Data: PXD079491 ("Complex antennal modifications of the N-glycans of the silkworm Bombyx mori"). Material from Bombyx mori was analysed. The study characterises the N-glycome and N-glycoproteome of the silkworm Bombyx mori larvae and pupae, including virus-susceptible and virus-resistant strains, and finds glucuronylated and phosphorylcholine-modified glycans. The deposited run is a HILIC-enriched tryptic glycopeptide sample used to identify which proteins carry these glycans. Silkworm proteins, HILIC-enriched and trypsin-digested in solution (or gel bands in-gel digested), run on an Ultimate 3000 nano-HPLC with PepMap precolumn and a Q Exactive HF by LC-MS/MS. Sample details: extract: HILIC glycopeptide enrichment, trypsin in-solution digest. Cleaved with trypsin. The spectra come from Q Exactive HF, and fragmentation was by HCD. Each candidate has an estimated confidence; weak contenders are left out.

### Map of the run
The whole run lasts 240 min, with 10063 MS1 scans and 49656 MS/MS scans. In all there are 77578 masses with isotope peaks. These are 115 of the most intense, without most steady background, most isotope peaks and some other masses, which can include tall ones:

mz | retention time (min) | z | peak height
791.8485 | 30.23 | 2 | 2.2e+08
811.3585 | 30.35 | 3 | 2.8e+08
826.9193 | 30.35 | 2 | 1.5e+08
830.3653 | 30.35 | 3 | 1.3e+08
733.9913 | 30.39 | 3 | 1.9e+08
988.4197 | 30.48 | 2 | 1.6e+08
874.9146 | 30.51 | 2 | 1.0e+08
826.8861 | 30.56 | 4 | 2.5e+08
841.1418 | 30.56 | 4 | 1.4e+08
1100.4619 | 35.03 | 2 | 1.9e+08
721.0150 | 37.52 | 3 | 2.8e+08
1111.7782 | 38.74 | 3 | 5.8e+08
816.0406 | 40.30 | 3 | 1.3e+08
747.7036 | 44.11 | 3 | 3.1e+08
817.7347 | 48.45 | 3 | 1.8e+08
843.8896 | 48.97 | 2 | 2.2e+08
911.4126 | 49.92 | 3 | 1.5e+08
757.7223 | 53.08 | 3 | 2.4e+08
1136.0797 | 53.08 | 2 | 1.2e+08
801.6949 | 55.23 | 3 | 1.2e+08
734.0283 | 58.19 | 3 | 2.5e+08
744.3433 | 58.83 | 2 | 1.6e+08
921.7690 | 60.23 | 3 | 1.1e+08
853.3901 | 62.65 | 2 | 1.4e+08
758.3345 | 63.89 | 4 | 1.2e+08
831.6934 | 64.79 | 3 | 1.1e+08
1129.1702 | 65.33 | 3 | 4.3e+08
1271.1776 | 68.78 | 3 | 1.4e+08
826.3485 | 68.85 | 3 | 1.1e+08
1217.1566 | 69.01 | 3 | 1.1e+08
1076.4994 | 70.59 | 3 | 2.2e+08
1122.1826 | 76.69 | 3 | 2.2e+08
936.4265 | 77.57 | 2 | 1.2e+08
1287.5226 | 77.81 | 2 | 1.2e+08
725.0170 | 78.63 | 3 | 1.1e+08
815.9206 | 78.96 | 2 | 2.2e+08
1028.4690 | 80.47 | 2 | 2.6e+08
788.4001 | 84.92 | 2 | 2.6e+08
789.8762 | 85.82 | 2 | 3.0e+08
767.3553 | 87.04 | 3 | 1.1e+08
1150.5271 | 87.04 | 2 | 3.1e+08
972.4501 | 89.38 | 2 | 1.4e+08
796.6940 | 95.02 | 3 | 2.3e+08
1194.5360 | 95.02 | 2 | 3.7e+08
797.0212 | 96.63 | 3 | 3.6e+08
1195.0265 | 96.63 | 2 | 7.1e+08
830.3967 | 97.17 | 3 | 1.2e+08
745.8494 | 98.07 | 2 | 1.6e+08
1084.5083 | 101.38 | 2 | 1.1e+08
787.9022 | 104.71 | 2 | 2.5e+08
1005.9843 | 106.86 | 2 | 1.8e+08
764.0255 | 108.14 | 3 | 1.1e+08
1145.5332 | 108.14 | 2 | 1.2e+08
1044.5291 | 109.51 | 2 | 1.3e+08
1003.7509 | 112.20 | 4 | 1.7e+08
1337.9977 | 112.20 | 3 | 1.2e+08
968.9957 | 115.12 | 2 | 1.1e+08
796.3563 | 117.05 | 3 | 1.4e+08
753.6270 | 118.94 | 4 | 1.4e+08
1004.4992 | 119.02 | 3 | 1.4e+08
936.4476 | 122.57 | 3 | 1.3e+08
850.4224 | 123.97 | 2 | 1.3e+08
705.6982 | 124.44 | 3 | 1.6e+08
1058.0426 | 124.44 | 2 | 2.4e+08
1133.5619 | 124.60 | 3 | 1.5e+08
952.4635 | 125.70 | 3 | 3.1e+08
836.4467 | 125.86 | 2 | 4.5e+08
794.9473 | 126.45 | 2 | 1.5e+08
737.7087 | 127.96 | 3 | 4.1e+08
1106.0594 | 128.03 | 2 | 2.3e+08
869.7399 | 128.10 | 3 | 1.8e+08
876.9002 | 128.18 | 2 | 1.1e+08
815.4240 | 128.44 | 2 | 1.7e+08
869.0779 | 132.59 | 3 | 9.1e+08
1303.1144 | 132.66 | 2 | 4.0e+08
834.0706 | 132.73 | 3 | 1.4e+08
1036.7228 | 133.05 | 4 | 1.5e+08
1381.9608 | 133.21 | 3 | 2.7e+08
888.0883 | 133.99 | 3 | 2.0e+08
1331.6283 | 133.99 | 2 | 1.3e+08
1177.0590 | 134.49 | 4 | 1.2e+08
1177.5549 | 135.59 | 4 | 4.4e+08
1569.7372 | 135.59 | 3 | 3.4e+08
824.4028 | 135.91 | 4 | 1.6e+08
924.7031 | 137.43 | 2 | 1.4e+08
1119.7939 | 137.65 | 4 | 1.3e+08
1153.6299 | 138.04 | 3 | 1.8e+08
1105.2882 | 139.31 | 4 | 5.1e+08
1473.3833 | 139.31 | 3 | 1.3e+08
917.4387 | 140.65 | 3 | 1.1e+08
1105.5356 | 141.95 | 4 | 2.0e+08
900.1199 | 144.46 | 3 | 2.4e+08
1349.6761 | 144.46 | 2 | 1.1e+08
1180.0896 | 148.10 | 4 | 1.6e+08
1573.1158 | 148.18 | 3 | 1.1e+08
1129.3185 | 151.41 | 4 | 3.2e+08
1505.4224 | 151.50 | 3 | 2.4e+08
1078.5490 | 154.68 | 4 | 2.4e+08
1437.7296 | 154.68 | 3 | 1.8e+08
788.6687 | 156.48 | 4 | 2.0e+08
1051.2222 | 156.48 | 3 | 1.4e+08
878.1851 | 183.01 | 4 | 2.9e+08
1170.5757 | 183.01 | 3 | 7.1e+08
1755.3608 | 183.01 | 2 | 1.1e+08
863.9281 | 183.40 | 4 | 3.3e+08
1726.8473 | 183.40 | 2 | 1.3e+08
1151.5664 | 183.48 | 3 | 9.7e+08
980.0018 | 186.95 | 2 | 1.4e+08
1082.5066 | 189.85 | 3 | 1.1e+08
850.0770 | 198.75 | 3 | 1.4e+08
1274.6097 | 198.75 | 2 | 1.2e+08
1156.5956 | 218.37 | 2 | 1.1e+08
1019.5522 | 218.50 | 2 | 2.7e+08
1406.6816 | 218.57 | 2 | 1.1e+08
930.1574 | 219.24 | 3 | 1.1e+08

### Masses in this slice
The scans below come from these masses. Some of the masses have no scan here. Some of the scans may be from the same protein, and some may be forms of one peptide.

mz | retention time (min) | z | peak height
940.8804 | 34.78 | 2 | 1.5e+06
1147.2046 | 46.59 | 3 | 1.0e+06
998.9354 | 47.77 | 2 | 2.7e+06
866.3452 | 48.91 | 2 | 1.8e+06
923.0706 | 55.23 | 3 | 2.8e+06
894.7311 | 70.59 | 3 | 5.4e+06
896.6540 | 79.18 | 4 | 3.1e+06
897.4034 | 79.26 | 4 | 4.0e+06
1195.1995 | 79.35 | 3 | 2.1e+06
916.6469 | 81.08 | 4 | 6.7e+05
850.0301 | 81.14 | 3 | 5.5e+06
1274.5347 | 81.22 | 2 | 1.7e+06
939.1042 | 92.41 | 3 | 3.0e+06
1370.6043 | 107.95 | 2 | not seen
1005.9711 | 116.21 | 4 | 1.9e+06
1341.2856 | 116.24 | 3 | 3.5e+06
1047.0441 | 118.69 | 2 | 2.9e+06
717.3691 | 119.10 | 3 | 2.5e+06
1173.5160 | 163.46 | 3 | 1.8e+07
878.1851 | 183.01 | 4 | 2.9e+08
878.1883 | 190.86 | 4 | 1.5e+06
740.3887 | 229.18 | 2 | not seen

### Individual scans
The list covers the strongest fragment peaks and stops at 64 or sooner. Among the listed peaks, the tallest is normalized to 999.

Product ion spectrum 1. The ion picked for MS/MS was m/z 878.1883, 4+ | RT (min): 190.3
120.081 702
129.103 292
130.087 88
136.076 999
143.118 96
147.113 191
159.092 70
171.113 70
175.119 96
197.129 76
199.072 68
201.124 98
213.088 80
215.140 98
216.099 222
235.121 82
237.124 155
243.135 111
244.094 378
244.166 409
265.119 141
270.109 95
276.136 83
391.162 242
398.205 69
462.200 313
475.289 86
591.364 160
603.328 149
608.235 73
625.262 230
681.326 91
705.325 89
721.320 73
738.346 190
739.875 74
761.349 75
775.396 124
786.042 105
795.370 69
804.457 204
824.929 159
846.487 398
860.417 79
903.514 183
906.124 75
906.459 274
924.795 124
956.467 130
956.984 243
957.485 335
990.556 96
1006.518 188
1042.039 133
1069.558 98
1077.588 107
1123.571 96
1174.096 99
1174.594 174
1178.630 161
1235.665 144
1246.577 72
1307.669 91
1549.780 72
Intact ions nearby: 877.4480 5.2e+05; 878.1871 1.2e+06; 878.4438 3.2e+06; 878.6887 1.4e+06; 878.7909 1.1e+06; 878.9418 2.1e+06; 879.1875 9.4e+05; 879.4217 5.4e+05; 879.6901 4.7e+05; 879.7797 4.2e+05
Peak identities:
175.119 → y1
739.875 → y12++
199.072 → b2
1006.518 → b8
1077.588 → b9
603.328 → b10++
120.081 → immonium F
136.076 → immonium Y
Leading candidate: (-17.03)-QSQFKKYLAQSTYPSQYETQVERPYSVDR
Match confidence: speculative, 30%
Alternative assignments: none close

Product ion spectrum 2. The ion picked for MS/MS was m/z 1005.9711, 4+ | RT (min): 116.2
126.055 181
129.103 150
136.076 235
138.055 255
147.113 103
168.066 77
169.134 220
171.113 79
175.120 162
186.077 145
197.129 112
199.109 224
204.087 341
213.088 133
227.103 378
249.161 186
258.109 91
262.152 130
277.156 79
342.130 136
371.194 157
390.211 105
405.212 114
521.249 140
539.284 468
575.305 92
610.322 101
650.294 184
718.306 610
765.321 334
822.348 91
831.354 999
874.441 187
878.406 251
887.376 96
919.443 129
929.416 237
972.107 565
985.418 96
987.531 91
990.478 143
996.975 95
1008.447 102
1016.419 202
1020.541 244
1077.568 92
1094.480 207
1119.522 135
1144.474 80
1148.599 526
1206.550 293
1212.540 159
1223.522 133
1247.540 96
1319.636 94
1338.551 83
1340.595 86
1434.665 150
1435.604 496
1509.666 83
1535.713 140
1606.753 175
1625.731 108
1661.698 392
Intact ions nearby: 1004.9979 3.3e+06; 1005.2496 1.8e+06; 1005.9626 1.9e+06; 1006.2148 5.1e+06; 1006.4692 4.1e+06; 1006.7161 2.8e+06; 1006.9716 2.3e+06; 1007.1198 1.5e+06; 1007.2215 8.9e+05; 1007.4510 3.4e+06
Peak identities:
175.120 → y1
262.152 → y2
390.211 → y3
521.249 → y4
650.294 → y5
765.321 → y6
878.406 → y7
1094.480 → y9
1223.522 → y10
1338.551 → y11
1435.604 → y12
718.306 → y12++
1661.698 → y14
831.354 → y14++
929.416 → y16++
171.113 → b2
371.194 → b4
539.284 → b6
1020.541 → b11
1077.568 → b12
1148.599 → b13
822.348 → y14-H2O++
985.418 → y17-NH3++
169.134 → int. PV-CO
197.129 → int. PV
199.109 → int. PT
213.088 → int. PD
227.103 → int. EP
258.109 → int. QE
342.130 → int. EPD
Leading candidate: LGEAPAPPTSVGAPSTSQQEEEPVPEPDESELDEMQSR
Match confidence: firm, 99%
Alternative assignments: none close

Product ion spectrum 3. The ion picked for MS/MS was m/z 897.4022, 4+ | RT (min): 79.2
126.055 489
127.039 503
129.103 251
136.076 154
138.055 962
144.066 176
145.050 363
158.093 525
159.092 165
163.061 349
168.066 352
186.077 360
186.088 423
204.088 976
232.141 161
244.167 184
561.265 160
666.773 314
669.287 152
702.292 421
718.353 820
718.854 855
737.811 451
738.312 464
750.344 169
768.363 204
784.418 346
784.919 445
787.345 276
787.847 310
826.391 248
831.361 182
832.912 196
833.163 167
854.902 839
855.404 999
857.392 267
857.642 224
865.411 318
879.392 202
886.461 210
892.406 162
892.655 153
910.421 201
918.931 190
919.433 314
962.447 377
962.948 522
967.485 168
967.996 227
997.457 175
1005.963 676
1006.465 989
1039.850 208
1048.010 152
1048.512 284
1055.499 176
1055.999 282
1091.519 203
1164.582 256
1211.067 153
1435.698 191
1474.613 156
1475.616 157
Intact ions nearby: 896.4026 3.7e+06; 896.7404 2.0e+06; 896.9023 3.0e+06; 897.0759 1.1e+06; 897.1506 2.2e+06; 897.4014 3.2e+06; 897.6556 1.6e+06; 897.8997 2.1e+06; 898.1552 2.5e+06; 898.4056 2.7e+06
Peak identities:
232.141 → y2
561.265 → y5
1164.582 → y10
1435.698 → y13
718.353 → y13++
826.391 → y15++
854.902 → y16++
918.931 → y17++
962.447 → y18++
1005.963 → y19++
1055.499 → y20++
666.773 → b11++
702.292 → b12++
1474.613 → b13
737.811 → b13++
787.345 → b14++
158.093 → y1-NH3
910.421 → y17-NH3++
997.457 → y19-NH3++
892.406 → precursor-NH3++++
159.092 → immonium W
718.854 → y13++ 13C
738.312 → b13++ 13C
787.847 → b14++ 13C
855.404 → y16++ 13C
892.655 → precursor-NH3++++ 13C
919.433 → y17++ 13C
962.948 → y18++ 13C
1006.465 → y19++ 13C
1055.999 → y20++ 13C
1475.616 → b13 13C
Leading candidate: EWEESRGEEEAAAVSSQGSEPSSPHQQIAEEGR as its M+3 isotope
Match confidence: good, 90%
Alternative assignments: none close

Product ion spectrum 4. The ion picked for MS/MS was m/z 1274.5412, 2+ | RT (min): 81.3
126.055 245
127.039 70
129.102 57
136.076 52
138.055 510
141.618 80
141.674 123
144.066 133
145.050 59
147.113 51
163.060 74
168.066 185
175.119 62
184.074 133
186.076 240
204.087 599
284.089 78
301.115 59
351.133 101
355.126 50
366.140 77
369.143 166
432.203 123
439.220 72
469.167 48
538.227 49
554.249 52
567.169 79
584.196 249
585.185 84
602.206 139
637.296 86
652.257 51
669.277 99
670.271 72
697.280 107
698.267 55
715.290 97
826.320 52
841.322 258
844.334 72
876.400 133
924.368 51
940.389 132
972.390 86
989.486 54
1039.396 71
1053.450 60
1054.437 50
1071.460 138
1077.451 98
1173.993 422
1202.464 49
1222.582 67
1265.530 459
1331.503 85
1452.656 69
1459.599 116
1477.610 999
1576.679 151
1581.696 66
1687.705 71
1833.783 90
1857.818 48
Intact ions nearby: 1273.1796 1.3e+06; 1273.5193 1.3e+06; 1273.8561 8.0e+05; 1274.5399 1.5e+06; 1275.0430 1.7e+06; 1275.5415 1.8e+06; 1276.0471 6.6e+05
Peak identities:
147.113 → y1
439.220 → y3
554.249 → y4
669.277 → y5
841.322 → y7
940.389 → y8
1077.451 → y9
1265.530 → y11
1477.610 → y13
1576.679 → y14
1833.783 → y16
602.206 → b6
715.290 → b7
844.334 → b8
972.390 → b9
1071.460 → b10
129.102 → y1-H2O
1459.599 → y13-H2O
1687.705 → y15-NH3
284.089 → b3-H2O
355.126 → b4-H2O
469.167 → b5-H2O
584.196 → b6-H2O
585.185 → b6-NH3
697.280 → b7-H2O
698.267 → b7-NH3
826.320 → b8-H2O
1053.450 → b10-H2O
1054.437 → b10-NH3
301.115 → int. DAN
538.227 → int. PDSTH
637.296 → int. PDSTHV
136.076 → immonium Y
Leading candidate: EGDANDIEQVPDSTHVGDDDYEK
Match confidence: firm, 99%
Alternative assignments: none close

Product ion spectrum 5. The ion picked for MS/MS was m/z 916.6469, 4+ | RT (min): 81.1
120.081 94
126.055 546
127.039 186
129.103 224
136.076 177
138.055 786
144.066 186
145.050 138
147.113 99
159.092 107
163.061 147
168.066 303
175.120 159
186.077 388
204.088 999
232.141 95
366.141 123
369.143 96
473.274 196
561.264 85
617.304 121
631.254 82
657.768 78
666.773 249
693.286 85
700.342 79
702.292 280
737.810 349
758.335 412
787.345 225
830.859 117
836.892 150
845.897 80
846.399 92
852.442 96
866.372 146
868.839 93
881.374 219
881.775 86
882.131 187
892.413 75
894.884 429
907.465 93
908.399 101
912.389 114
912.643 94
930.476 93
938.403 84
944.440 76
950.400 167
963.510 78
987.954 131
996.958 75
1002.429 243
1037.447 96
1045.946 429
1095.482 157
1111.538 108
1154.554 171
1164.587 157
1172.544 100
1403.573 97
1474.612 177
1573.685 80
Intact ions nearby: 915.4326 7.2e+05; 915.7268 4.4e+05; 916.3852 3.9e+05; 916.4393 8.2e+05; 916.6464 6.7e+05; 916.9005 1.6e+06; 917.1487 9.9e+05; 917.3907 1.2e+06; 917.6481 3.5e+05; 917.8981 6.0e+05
Peak identities:
175.120 → y1
232.141 → y2
561.264 → y5
930.476 → y8
1164.587 → y10
758.335 → y13++
866.372 → y15++
894.884 → y16++
1002.429 → y18++
1045.946 → y19++
1095.482 → y20++
631.254 → b10++
666.773 → b11++
1403.573 → b12
702.292 → b12++
1474.612 → b13
737.810 → b13++
1573.685 → b14
787.345 → b14++
830.859 → b15++
938.403 → b17++
617.304 → y11-H3PO4++
845.897 → y16-H3PO4++
950.400 → y17-NH3++
996.958 → y19-H3PO4++
657.768 → b11-H2O++
693.286 → b12-H2O++
912.389 → precursor-NH3++++
159.092 → immonium W
846.399 → y16-H3PO4++ 13C
912.643 → precursor-NH3++++ 13C
Leading candidate: EWEESRGEEEAAAVSSQGSEPSS(+79.97)PHQQIAEEGR
Match confidence: good, 90%
Alternative assignments: none close

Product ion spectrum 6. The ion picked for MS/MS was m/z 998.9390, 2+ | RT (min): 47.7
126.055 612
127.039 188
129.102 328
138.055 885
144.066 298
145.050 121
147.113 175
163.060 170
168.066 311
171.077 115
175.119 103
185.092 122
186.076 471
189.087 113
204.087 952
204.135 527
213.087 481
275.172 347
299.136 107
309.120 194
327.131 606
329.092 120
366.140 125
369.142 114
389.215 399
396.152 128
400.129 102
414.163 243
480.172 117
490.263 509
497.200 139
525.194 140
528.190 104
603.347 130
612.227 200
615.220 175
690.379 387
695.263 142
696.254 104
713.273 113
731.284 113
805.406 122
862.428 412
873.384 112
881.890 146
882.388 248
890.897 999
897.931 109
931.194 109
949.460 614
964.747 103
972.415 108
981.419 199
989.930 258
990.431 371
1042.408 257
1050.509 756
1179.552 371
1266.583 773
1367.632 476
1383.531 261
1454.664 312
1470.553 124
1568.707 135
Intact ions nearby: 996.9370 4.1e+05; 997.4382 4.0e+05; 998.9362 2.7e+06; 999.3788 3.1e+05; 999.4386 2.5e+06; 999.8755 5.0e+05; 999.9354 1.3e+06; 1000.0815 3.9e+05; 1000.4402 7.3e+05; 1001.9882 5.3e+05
Peak identities:
147.113 → y1
204.135 → y2
275.172 → y3
389.215 → y4
490.263 → y5
603.347 → y6
690.379 → y7
805.406 → y8
862.428 → y9
949.460 → y10
1050.509 → y11
1179.552 → y12
1266.583 → y13
1367.632 → y14
1454.664 → y15
1568.707 → y16
890.897 → y18++
731.284 → b7
129.102 → y1-H2O
881.890 → y18-H2O++
882.388 → y18-NH3++
525.194 → b5-H2O
612.227 → b6-H2O
713.273 → b7-H2O
189.087 → a2
989.930 → precursor-H2O++
185.092 → int. SP
213.087 → int. PD
327.131 → int. PDN
414.163 → int. SPDN
990.431 → precursor-H2O++ 13C
Leading candidate: ESPDNSTSETSGDSLTNAGK
Match confidence: firm, 99%
Alternative assignments: none close

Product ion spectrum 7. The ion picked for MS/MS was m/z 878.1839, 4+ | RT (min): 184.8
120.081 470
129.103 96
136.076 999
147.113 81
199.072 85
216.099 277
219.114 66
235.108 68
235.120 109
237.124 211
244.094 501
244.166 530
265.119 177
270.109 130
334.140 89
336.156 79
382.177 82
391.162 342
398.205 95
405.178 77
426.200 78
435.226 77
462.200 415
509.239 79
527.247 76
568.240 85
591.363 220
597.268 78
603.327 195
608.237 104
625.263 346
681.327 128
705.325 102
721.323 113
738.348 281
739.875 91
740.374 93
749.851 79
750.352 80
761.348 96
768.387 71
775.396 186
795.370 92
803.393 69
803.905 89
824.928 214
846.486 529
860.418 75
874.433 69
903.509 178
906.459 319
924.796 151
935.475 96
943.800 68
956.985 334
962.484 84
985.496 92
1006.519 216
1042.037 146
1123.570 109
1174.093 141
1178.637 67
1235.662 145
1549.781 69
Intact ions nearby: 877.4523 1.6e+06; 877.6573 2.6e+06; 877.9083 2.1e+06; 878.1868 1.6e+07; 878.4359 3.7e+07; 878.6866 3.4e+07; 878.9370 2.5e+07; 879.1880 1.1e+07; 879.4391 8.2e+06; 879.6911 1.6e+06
Peak identities: none
Leading candidate: no confident match

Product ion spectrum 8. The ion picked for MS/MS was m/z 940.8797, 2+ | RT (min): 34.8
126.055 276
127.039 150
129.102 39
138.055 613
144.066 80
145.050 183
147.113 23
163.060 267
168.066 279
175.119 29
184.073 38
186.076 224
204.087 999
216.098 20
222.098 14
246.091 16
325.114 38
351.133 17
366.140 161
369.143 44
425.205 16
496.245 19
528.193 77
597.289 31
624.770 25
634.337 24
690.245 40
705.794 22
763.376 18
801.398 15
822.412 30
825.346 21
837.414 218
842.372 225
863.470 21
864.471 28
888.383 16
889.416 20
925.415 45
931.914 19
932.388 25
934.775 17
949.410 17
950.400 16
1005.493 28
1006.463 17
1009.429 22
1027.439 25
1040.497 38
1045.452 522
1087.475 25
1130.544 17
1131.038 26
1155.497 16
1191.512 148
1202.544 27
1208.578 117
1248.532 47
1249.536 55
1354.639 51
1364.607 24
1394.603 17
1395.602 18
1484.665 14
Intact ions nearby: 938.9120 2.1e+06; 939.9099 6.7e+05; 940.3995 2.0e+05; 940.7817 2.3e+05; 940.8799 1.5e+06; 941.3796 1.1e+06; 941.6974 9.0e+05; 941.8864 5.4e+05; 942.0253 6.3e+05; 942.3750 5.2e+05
Peak identities:
147.113 → y1
425.205 → y3
496.245 → y4
597.289 → y5
246.091 → b2
129.102 → y1-H2O
138.055 → oxonium HexNAc fragment
144.066 → oxonium HexNAc fragment
168.066 → oxonium HexNAc-2H2O
186.076 → oxonium HexNAc-H2O
204.087 → oxonium HexNAc
366.140 → oxonium HexHexNAc
528.193 → oxonium Hex2HexNAc
624.770 → Y2++
705.794 → Y3++
842.372 → Y0
1045.452 → Y1
1191.512 → Y1+Fuc
1248.532 → Y2
1394.603 → Y2+Fuc
1249.536 → Y2 13C
1395.602 → Y2+Fuc 13C
Leading candidate: N(+1038.38)MTAYDK
Match confidence: good, 90%
Alternative assignments: none close

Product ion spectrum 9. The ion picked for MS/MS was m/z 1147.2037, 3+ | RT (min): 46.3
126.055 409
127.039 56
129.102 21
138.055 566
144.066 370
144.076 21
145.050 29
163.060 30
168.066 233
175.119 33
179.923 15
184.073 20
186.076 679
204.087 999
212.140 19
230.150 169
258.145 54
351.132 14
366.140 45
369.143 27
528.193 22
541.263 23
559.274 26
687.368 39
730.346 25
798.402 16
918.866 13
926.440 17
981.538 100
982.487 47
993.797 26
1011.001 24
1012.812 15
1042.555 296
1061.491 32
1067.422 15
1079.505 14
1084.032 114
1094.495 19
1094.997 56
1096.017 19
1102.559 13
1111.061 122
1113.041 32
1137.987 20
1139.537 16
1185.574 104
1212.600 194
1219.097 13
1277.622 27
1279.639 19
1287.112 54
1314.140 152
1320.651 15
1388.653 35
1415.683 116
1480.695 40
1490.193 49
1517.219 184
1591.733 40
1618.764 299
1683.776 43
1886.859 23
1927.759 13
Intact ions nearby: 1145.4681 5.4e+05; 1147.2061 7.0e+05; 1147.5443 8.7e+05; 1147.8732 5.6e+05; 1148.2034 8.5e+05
Peak identities: none
Leading candidate: no reliable match

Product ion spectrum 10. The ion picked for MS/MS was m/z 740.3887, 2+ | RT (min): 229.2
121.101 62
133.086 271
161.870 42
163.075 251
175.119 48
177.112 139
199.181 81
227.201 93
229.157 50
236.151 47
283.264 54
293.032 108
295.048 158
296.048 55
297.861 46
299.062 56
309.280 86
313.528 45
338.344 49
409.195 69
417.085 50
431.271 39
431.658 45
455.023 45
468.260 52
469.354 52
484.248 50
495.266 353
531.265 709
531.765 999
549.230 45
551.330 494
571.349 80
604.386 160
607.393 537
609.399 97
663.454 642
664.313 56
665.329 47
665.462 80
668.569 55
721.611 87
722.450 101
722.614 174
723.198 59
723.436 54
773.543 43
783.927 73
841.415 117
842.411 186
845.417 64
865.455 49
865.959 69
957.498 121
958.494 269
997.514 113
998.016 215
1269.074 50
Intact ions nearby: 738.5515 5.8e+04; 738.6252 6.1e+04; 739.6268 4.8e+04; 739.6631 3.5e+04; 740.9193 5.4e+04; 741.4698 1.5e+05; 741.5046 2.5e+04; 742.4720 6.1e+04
Peak identities: none
Leading candidate: unknown

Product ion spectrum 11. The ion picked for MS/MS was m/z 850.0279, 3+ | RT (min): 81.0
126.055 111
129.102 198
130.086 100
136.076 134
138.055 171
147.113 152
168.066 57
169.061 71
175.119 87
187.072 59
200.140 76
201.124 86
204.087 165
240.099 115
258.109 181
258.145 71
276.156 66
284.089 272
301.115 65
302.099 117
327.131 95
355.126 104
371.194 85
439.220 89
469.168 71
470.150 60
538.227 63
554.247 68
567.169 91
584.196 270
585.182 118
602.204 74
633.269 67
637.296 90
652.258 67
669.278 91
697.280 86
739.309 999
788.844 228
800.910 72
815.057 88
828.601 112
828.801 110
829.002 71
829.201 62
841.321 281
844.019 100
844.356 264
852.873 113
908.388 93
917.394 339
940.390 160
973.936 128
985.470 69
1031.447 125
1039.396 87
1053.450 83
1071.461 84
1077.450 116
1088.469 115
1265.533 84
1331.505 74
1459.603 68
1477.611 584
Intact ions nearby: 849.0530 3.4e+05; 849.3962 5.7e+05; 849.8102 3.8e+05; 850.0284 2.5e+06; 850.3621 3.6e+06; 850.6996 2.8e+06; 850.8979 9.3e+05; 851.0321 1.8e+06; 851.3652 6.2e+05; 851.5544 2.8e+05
The same neutral mass as scan 4, in a different charge state and at about the same time. The peaks in common include scan 4's y3, y4, y5, y7, y8, y9, y11 and y13.
Peak identities:
147.113 → y1
276.156 → y2
439.220 → y3
554.247 → y4
669.278 → y5
841.321 → y7
940.390 → y8
1077.450 → y9
1265.533 → y11
633.269 → y11++
1477.611 → y13
739.309 → y13++
788.844 → y14++
852.873 → y15++
917.394 → y16++
973.936 → y17++
1031.447 → y18++
1088.469 → y19++
187.072 → b2
302.099 → b3
602.204 → b6
1071.461 → b10
129.102 → y1-H2O
130.086 → y1-NH3
258.145 → y2-H2O
1459.603 → y13-H2O
908.388 → y16-H2O++
169.061 → b2-H2O
284.089 → b3-H2O
355.126 → b4-H2O
469.168 → b5-H2O
470.150 → b5-NH3
584.196 → b6-H2O
585.182 → b6-NH3
697.280 → b7-H2O
1053.450 → b10-H2O
844.019 → precursor-H2O+++
844.356 → precursor-NH3+++
240.099 → int. EQ-H2O
258.109 → int. EQ
301.115 → int. DAN
371.194 → int. IEQ
538.227 → int. PDSTH
637.296 → int. PDSTHV
136.076 → immonium Y
Leading candidate: EGDANDIEQVPDSTHVGDDDYEK
Match confidence: firm, 99%
Alternative assignments: none close

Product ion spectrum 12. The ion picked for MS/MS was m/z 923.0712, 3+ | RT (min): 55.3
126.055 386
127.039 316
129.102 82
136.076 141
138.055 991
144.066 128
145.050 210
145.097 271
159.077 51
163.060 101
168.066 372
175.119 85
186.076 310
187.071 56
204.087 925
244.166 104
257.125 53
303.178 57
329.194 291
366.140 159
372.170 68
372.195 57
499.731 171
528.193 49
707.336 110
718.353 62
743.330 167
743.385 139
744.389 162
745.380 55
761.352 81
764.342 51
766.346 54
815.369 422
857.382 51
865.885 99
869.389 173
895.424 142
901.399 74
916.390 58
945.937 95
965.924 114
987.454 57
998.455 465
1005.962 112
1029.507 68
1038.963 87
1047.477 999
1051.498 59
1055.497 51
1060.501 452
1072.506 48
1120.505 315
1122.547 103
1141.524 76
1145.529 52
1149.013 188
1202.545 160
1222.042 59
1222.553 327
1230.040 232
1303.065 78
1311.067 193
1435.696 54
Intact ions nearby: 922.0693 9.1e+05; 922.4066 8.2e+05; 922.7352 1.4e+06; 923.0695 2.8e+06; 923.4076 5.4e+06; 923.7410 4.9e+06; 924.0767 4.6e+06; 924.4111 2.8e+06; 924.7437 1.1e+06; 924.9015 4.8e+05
Peak identities:
175.119 → y1
1435.696 → y13
718.353 → y13++
1005.962 → y19++
1055.497 → y20++
187.071 → b2
159.077 → a2
Leading candidate: GEEEAAAVSSQGSEPSSPHQQIAEEGR
Match confidence: tentative, 60%
Alternative assignments: FC(+57.02)DFWKNTC(+57.02)GAGM(+15.99)SLDEGRQSQR as its M+1 isotope, speculative, 10%

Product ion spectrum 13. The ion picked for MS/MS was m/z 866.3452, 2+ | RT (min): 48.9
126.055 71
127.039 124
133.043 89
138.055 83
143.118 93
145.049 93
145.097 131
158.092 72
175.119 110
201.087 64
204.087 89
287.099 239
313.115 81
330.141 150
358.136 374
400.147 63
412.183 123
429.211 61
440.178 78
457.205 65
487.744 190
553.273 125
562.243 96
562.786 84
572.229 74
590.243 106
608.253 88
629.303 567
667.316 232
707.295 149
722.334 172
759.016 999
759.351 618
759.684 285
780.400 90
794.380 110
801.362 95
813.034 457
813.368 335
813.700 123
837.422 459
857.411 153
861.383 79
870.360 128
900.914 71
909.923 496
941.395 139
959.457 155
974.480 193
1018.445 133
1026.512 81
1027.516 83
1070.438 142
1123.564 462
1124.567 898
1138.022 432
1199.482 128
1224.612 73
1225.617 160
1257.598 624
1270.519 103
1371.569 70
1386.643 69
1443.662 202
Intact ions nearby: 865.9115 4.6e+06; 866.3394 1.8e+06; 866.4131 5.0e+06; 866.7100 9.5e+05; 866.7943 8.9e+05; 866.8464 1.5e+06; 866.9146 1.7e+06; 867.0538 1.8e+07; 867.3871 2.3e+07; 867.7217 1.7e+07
Peak identities:
175.119 → y1
707.295 → y6
870.360 → y7
941.395 → y8
1070.438 → y9
1199.482 → y10
1270.519 → y11
1371.569 → y12
201.087 → b2
158.092 → y1-NH3
133.043 → immonium C(cam)
Leading candidate: AEC(+57.02)TAEEAYSNTDDR
Match confidence: good, 90%
Alternative assignments: none close

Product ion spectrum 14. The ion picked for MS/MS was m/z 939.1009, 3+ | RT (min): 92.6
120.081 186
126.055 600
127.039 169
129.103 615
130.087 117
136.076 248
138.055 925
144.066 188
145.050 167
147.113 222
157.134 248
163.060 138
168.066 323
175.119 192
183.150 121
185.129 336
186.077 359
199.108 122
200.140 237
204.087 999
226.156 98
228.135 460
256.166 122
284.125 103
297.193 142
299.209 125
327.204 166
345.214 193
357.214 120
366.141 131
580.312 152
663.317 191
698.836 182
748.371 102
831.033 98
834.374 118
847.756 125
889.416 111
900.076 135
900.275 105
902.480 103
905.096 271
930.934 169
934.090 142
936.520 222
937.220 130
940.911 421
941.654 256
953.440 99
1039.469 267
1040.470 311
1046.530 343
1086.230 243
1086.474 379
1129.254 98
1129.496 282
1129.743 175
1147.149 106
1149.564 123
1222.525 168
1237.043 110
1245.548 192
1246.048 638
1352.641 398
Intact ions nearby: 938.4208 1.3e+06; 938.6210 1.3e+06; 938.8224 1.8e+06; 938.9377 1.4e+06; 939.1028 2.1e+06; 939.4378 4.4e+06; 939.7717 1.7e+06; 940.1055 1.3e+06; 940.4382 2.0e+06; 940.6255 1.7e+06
Peak identities:
175.119 → y1
1039.469 → y10
228.135 → b3
327.204 → b4
200.140 → a3
299.209 → a4
1040.470 → y10 13C
Leading candidate: GGLVPN(+0.98)GDHDLSNNASNISNSSDISSSR
Match confidence: speculative, 25%
Alternative assignments: GGLVPNGDHDLSNN(+0.98)ASNISNSSDISSSR, speculative, 5%; GGLVPNGDHDLSN(+0.98)NASNISNSSDISSSR, speculative, 5%; GGLVPNGDHDLSNNASN(+0.98)ISNSSDISSSR, speculative, 5%

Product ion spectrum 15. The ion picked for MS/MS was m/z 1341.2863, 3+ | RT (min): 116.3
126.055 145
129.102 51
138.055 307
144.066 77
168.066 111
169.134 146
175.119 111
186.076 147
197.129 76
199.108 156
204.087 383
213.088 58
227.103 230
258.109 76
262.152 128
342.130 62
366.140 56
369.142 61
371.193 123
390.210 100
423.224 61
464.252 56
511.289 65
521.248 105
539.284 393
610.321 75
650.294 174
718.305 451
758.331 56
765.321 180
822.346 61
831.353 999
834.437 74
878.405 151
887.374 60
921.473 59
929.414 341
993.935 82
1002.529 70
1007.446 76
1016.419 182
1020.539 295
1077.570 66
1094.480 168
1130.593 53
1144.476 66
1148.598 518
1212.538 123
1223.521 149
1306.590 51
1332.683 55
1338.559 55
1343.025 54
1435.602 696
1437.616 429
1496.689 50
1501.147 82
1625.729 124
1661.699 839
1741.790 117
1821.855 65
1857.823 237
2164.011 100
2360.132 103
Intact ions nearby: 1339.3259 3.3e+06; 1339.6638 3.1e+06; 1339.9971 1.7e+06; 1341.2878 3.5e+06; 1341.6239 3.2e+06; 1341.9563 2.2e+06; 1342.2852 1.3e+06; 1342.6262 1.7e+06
Peak identities:
175.119 → y1
262.152 → y2
390.210 → y3
521.248 → y4
650.294 → y5
765.321 → y6
878.405 → y7
1007.446 → y8
1094.480 → y9
1223.521 → y10
1338.559 → y11
1435.602 → y12
718.305 → y12++
1661.699 → y14
831.353 → y14++
1857.823 → y16
929.414 → y16++
993.935 → y17++
1501.147 → y27++
1741.790 → y32++
371.193 → b4
539.284 → b6
834.437 → b9
921.473 → b10
1020.539 → b11
1148.598 → b13
1332.683 → b15
2164.011 → b22
2360.132 → b24
822.346 → y14-H2O++
1002.529 → b11-H2O
1130.593 → b13-H2O
511.289 → a6
169.134 → int. PV-CO
197.129 → int. PV
199.108 → int. PT
213.088 → int. PD
227.103 → int. EP
258.109 → int. QE
342.130 → int. EPD
423.224 → int. EPVP
464.252 → int. PAPPT
Leading candidate: LGEAPAPPTSVGAPSTSQQEEEPVPEPDESELDEMQSR as its M+1 isotope
Match confidence: good, 95%
Alternative assignments: none close

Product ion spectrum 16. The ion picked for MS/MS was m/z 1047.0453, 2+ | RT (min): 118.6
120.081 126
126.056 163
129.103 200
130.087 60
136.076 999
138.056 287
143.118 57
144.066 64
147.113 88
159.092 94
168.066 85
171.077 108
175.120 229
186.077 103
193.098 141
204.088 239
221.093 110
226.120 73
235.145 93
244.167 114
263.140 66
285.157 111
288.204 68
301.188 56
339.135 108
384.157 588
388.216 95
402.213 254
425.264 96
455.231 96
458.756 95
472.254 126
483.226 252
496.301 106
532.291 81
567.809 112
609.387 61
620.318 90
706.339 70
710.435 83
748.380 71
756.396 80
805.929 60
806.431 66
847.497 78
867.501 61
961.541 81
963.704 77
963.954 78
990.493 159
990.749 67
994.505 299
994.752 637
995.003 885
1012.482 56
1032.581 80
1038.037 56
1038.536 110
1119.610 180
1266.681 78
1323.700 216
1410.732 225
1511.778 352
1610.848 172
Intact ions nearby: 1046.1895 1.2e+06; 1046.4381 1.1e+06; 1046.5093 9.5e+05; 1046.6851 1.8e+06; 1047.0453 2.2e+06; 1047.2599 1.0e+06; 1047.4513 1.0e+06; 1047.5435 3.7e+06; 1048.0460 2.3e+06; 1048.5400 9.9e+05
Peak identities:
175.120 → y1
288.204 → y2
425.264 → y3
496.301 → y4
609.387 → y5
710.435 → y6
847.497 → y7
961.541 → y8
1032.581 → y9
1119.610 → y10
1266.681 → y11
1323.700 → y12
1410.732 → y13
1511.778 → y14
756.396 → y14++
1610.848 → y15
805.929 → y15++
221.093 → b2
384.157 → b3
483.226 → b4
193.098 → a2
455.231 → a4
1038.037 → precursor-H2O++
235.145 → int. YV-CO
263.140 → int. YV
120.081 → immonium F
136.076 → immonium Y
806.431 → y15++ 13C
1038.536 → precursor-H2O++ 13C
Leading candidate: GYYVVTSGFSANHTLAHLR
Match confidence: firm, 99%
Alternative assignments: none close

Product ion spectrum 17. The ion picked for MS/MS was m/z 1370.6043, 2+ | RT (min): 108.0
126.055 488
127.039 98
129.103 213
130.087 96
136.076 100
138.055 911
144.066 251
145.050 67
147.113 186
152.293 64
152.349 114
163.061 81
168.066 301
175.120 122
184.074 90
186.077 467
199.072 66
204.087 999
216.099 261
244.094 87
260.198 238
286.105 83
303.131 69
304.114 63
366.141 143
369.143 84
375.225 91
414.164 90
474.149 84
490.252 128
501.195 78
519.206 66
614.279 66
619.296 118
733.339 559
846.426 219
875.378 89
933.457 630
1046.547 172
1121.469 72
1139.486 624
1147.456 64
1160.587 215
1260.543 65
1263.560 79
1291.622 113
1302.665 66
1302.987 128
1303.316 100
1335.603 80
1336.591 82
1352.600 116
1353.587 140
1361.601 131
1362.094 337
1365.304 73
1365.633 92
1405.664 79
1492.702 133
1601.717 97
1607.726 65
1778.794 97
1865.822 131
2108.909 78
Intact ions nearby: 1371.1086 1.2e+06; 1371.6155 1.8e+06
Peak identities:
147.113 → y1
260.198 → y2
375.225 → y3
490.252 → y4
619.296 → y5
733.339 → y6
846.426 → y7
933.457 → y8
1046.547 → y9
1160.587 → y10
1291.622 → y11
1405.664 → y12
1492.702 → y13
1607.726 → y14
1778.794 → y16
1865.822 → y17
2108.909 → y19
216.099 → b2
303.131 → b3
519.206 → b5
875.378 → b8
129.103 → y1-H2O
130.087 → y1-NH3
199.072 → b2-NH3
286.105 → b3-NH3
414.164 → b4-H2O
501.195 → b5-H2O
614.279 → b6-H2O
1361.601 → precursor-H2O++
1362.094 → precursor-NH3++
244.094 → int. NE
304.114 → int. SES
474.149 → int. NEDD
Leading candidate: SQSESINESGNDSNMNLSINEDDIK
Match confidence: firm, 99%
Alternative assignments: none close

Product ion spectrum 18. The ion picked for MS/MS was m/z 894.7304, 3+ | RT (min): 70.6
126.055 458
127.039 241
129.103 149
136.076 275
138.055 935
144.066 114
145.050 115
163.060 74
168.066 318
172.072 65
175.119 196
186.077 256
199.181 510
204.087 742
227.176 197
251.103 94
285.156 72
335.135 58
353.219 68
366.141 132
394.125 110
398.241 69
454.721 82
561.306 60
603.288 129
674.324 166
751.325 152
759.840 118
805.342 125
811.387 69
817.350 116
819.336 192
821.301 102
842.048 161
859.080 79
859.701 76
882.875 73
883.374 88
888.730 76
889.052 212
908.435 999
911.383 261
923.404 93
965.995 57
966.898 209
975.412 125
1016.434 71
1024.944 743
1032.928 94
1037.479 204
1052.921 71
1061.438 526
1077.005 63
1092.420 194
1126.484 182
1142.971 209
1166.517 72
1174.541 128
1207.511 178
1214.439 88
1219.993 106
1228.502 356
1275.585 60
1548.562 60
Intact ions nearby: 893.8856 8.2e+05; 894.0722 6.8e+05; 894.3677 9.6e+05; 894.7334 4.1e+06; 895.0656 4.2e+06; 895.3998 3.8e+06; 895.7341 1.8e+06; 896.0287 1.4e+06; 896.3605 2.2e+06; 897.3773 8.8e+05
Peak identities:
175.119 → y1
603.288 → y5
674.324 → y6
811.387 → y7
908.435 → y8
454.721 → y8++
1037.479 → y9
1174.541 → y10
1275.585 → y11
759.840 → y13++
817.350 → y14++
882.875 → y15++
911.383 → y16++
975.412 → y17++
1032.928 → y18++
1061.438 → y19++
1142.971 → y20++
1228.502 → y22++
819.336 → y22+++
227.176 → b2
398.241 → b4
561.306 → b5
751.325 → y13-NH3++
966.898 → y17-NH3++
1052.921 → y19-NH3++
1219.993 → y22-NH3++
199.181 → a2
888.730 → precursor-H2O+++
889.052 → precursor-NH3+++
172.072 → int. GN
285.156 → int. LGN
335.135 → int. GNY
136.076 → immonium Y
883.374 → y15++ 13C
Leading candidate: LLGNYGDQGMDENTHEPHAGQNER
Match confidence: firm, 99%
Alternative assignments: none close

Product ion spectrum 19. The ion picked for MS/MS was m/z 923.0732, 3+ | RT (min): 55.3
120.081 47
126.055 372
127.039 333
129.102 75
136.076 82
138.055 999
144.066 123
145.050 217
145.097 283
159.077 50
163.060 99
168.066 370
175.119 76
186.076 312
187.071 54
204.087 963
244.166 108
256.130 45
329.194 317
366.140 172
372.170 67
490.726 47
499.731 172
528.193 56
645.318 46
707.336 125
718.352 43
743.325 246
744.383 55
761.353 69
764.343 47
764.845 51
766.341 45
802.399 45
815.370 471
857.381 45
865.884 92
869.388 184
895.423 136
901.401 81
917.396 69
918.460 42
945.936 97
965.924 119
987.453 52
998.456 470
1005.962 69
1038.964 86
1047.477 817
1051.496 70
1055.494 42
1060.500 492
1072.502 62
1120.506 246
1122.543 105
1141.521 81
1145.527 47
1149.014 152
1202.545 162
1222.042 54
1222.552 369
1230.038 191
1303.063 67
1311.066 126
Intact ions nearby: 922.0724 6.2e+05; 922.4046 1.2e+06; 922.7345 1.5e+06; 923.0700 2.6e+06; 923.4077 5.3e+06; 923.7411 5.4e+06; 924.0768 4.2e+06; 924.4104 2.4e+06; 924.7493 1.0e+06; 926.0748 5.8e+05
Peak identities:
175.119 → y1
802.399 → y7
718.352 → y13++
1005.962 → y19++
1055.494 → y20++
187.071 → b2
159.077 → a2
Leading candidate: GEEEAAAVSSQGSEPSSPHQQIAEEGR
Match confidence: tentative, 60%
Alternative assignments: none close

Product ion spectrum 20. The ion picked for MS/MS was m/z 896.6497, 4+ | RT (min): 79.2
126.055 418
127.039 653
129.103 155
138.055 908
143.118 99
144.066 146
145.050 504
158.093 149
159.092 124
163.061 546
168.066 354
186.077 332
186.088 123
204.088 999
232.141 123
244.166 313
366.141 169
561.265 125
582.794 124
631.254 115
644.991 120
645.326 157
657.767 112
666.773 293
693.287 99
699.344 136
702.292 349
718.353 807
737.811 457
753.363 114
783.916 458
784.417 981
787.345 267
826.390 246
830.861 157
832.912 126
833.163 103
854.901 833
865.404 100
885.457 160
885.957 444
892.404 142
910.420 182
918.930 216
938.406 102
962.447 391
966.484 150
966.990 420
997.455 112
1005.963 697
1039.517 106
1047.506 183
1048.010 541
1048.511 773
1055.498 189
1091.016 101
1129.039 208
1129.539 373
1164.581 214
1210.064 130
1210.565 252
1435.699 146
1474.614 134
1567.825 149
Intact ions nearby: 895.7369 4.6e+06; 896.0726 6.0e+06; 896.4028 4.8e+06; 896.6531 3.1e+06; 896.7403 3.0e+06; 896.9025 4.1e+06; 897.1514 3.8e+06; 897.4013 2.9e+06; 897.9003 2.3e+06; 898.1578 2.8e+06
Against scan 5, this peptide measures about 79.99 Da lighter. Shared peaks include that scan's b13, b13++, b14++, b15++, b17++, y2, y5 and y10. Moved by the same mass, divided by the ion's charge: scan 5's y13++ to 718.353, y15++ to 826.390, y16++ to 854.901, y18++ to 962.447, y19++ to 1005.963.
Peak identities:
232.141 → y2
561.265 → y5
1164.581 → y10
582.794 → y10++
1435.699 → y13
718.353 → y13++
826.390 → y15++
854.901 → y16++
918.930 → y17++
962.447 → y18++
1005.963 → y19++
1055.498 → y20++
1091.016 → y21++
631.254 → b10++
666.773 → b11++
702.292 → b12++
1474.614 → b13
737.811 → b13++
787.345 → b14++
830.861 → b15++
938.406 → b17++
158.093 → y1-NH3
910.420 → y17-NH3++
997.455 → y19-NH3++
657.767 → b11-H2O++
693.287 → b12-H2O++
892.404 → precursor-NH3++++
159.092 → immonium W
Leading candidate: EWEESRGEEEAAAVSSQGSEPSSPHQQIAEEGR
Match confidence: good, 90%
Alternative assignments: none close

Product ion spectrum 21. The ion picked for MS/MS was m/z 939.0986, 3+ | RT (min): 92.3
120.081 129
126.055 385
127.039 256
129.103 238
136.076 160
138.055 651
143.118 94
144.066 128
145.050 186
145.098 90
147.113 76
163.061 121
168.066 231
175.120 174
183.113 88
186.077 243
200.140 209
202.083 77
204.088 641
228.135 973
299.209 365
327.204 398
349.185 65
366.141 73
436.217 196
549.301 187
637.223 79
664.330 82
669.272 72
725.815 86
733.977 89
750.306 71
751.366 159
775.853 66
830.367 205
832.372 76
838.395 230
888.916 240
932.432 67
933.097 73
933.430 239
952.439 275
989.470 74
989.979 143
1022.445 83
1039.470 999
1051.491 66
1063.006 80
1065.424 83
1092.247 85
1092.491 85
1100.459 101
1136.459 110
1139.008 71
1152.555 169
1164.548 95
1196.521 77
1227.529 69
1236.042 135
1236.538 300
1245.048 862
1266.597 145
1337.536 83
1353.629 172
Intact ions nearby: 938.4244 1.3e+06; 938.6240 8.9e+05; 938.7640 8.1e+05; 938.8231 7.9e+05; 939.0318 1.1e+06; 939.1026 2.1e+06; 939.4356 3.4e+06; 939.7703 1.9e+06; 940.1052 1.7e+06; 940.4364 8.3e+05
Peak identities:
175.120 → y1
349.185 → y3
436.217 → y4
549.301 → y5
664.330 → y6
751.366 → y7
838.395 → y8
952.439 → y9
1039.470 → y10
1152.555 → y11
1266.597 → y12
1353.629 → y13
1139.008 → y22++
1196.521 → y23++
1245.048 → y24++
228.135 → b3
327.204 → b4
832.372 → b17++
888.916 → b18++
932.432 → b19++
1022.445 → y10-NH3
1236.042 → y24-H2O++
1236.538 → y24-NH3++
200.140 → a3
299.209 → a4
933.097 → precursor-H2O+++
933.430 → precursor-NH3+++
202.083 → int. SN
637.223 → int. PN(+0.98)GDHD
Leading candidate: GGLVPN(+0.98)GDHDLSNNASNISNSSDISSSR
Match confidence: good, 95%
Alternative assignments: none close

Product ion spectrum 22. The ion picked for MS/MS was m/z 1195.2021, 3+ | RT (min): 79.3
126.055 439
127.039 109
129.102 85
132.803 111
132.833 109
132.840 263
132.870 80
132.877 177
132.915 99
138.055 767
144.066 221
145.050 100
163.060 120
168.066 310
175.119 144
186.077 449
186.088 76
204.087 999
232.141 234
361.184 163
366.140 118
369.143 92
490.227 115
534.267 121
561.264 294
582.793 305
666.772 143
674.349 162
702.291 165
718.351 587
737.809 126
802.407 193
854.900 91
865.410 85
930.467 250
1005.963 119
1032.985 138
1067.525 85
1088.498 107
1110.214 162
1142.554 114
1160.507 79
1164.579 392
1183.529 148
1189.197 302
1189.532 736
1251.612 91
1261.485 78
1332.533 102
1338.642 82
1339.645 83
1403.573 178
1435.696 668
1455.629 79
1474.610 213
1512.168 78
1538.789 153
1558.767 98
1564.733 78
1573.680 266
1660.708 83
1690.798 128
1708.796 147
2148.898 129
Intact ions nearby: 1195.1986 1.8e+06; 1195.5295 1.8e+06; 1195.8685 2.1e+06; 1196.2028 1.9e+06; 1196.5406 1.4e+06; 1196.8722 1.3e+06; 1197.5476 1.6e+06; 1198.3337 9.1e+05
The same neutral mass as scan 20, at another charge and at about the same time. Recurring here: that scan's y2, y5, y10, y10++, y13, y13++, y16++ and y19++.
Peak identities:
175.119 → y1
232.141 → y2
361.184 → y3
490.227 → y4
561.264 → y5
674.349 → y6
802.407 → y7
930.467 → y8
1067.525 → y9
534.267 → y9++
1164.579 → y10
582.793 → y10++
1251.612 → y11
1338.642 → y12
1435.696 → y13
718.351 → y13++
1564.733 → y14
1708.796 → y16
854.900 → y16++
1005.963 → y19++
1332.533 → b11
666.772 → b11++
1403.573 → b12
702.291 → b12++
1474.610 → b13
737.809 → b13++
1573.680 → b14
1660.708 → b15
2148.898 → b20
1455.629 → b27++
1512.168 → b28++
1189.197 → precursor-H2O+++
1189.532 → precursor-NH3+++
186.088 → int. QG
1339.645 → y12 13C
Leading candidate: EWEESRGEEEAAAVSSQGSEPSSPHQQIAEEGR
Match confidence: firm, 99%
Alternative assignments: none close

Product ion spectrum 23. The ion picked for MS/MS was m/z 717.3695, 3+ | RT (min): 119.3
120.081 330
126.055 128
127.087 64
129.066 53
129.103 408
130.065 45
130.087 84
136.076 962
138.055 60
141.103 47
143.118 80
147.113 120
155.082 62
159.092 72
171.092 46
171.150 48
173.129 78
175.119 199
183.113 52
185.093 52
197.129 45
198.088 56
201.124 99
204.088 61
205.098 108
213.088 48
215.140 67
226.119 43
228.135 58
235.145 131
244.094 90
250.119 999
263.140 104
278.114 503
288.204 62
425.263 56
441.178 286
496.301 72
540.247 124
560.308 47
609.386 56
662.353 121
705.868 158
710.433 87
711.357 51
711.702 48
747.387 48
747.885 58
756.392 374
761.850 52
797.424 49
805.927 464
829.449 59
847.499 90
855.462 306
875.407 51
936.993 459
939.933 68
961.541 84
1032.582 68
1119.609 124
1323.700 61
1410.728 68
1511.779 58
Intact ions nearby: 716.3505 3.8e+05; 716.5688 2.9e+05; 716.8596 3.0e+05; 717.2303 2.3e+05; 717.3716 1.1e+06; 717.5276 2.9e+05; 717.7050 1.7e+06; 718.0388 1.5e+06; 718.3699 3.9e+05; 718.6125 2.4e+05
Relative to scan 16, the neutral mass is about 57.01 Da heavier. The peaks in common include that scan's y8, y9, y10, y12, y13, y14, y14++ and y15++. Shifted by that mass: that scan's b3 to 441.178, b4 to 540.247.
Peak identities:
175.119 → y1
288.204 → y2
425.263 → y3
496.301 → y4
609.386 → y5
710.433 → y6
847.499 → y7
961.541 → y8
1032.582 → y9
1119.609 → y10
560.308 → y10++
1323.700 → y12
662.353 → y12++
1410.728 → y13
705.868 → y13++
1511.779 → y14
756.392 → y14++
805.927 → y15++
855.462 → y16++
936.993 → y17++
278.114 → b2
441.178 → b3
540.247 → b4
747.387 → y14-H2O++
747.885 → y14-NH3++
250.119 → a2
711.357 → precursor-H2O+++
173.129 → int. VT-CO
183.113 → int. VT-H2O
197.129 → int. TL-H2O
201.124 → int. VT
205.098 → int. GF
215.140 → int. TL
235.145 → int. YV-CO
263.140 → int. YV
120.081 → immonium F
136.076 → immonium Y
Leading candidate: (+57.02)-GYYVVTSGFSANHTLAHLR
Match confidence: tentative, 55%
Alternative assignments: none close

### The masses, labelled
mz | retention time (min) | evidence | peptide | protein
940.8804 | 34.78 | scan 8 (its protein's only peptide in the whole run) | N(+1038.38)MTAYDK | Na,K-ATPase beta-subunit (A0A0K2S4T7) (rests on one peptide)
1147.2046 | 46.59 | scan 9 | unassigned | -
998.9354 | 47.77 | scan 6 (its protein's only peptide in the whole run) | ESPDNSTSETSGDSLTNAGK | ApaG domain-containing protein (A0A8R2DLK1) (rests on one peptide)
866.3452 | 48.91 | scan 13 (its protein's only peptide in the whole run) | AEC(+57.02)TAEEAYSNTDDR | Malic enzyme (A0A8R2GBT1) (rests on one peptide)
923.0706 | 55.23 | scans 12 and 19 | GEEEAAAVSSQGSEPSSPHQQIAEEGR (uncertain) | Nucleoprotein TPR (A0A8R2R108), if the peptide is right
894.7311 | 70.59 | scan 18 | LLGNYGDQGMDENTHEPHAGQNER | Sarcosine dehydrogenase, mitochondrial (A0A8R2AUL4)
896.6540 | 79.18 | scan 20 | EWEESRGEEEAAAVSSQGSEPSSPHQQIAEEGR | Nucleoprotein TPR (A0A8R2R108)
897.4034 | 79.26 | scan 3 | EWEESRGEEEAAAVSSQGSEPSSPHQQIAEEGR as its M+3 isotope | Nucleoprotein TPR (A0A8R2R108)
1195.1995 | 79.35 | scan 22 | EWEESRGEEEAAAVSSQGSEPSSPHQQIAEEGR | Nucleoprotein TPR (A0A8R2R108)
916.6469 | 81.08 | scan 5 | EWEESRGEEEAAAVSSQGSEPSS(+79.97)PHQQIAEEGR | Nucleoprotein TPR (A0A8R2R108)
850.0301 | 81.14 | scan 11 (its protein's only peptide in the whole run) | EGDANDIEQVPDSTHVGDDDYEK | Death domain-containing protein (A0A8R2DQD2) (rests on one peptide)
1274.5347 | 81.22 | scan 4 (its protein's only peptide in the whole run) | EGDANDIEQVPDSTHVGDDDYEK | Death domain-containing protein (A0A8R2DQD2) (rests on one peptide)
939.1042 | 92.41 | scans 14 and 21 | GGLVPN(+0.98)GDHDLSNNASNISNSSDISSSR | Nucleoprotein TPR (A0A8R2R108)
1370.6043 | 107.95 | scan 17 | SQSESINESGNDSNMNLSINEDDIK | Nucleoprotein TPR (A0A8R2R108)
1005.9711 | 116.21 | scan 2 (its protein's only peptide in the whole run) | LGEAPAPPTSVGAPSTSQQEEEPVPEPDESELDEMQSR | Charged multivesicular body protein 3 (A0A8R1WM02) (rests on one peptide)
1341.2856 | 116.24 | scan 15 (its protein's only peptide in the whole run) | LGEAPAPPTSVGAPSTSQQEEEPVPEPDESELDEMQSR as its M+1 isotope | Charged multivesicular body protein 3 (A0A8R1WM02) (rests on one peptide)
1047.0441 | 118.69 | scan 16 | GYYVVTSGFSANHTLAHLR | Sarcosine dehydrogenase, mitochondrial (A0A8R2AUL4)
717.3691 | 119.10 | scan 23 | (+57.02)-GYYVVTSGFSANHTLAHLR (uncertain) | Sarcosine dehydrogenase, mitochondrial (A0A8R2AUL4), if the peptide is right
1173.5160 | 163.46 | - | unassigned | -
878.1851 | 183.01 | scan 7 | unassigned | -
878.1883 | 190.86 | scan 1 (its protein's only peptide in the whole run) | (-17.03)-QSQFKKYLAQSTYPSQYETQVERPYSVDR (only a guess) | Uncharacterized protein (A0A8R1WMF9), if the peptide is right (rests on one peptide)
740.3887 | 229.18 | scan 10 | unassigned | -

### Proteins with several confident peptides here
- Scans 3, 5, 17, 20, 21 and 22: 3 peptides of Nucleoprotein TPR (A0A8R2R108). These scans cover residues 517-544, 1184-1208 and 2126-2158 of its 2215 residues. Scans 12, 14 and 19 may belong here too.
- Scans 16 and 18: 2 peptides of Sarcosine dehydrogenase, mitochondrial (A0A8R2AUL4). These scans cover residues 614-632 and 888-911 of its 916 residues. Scan 23 may belong here too.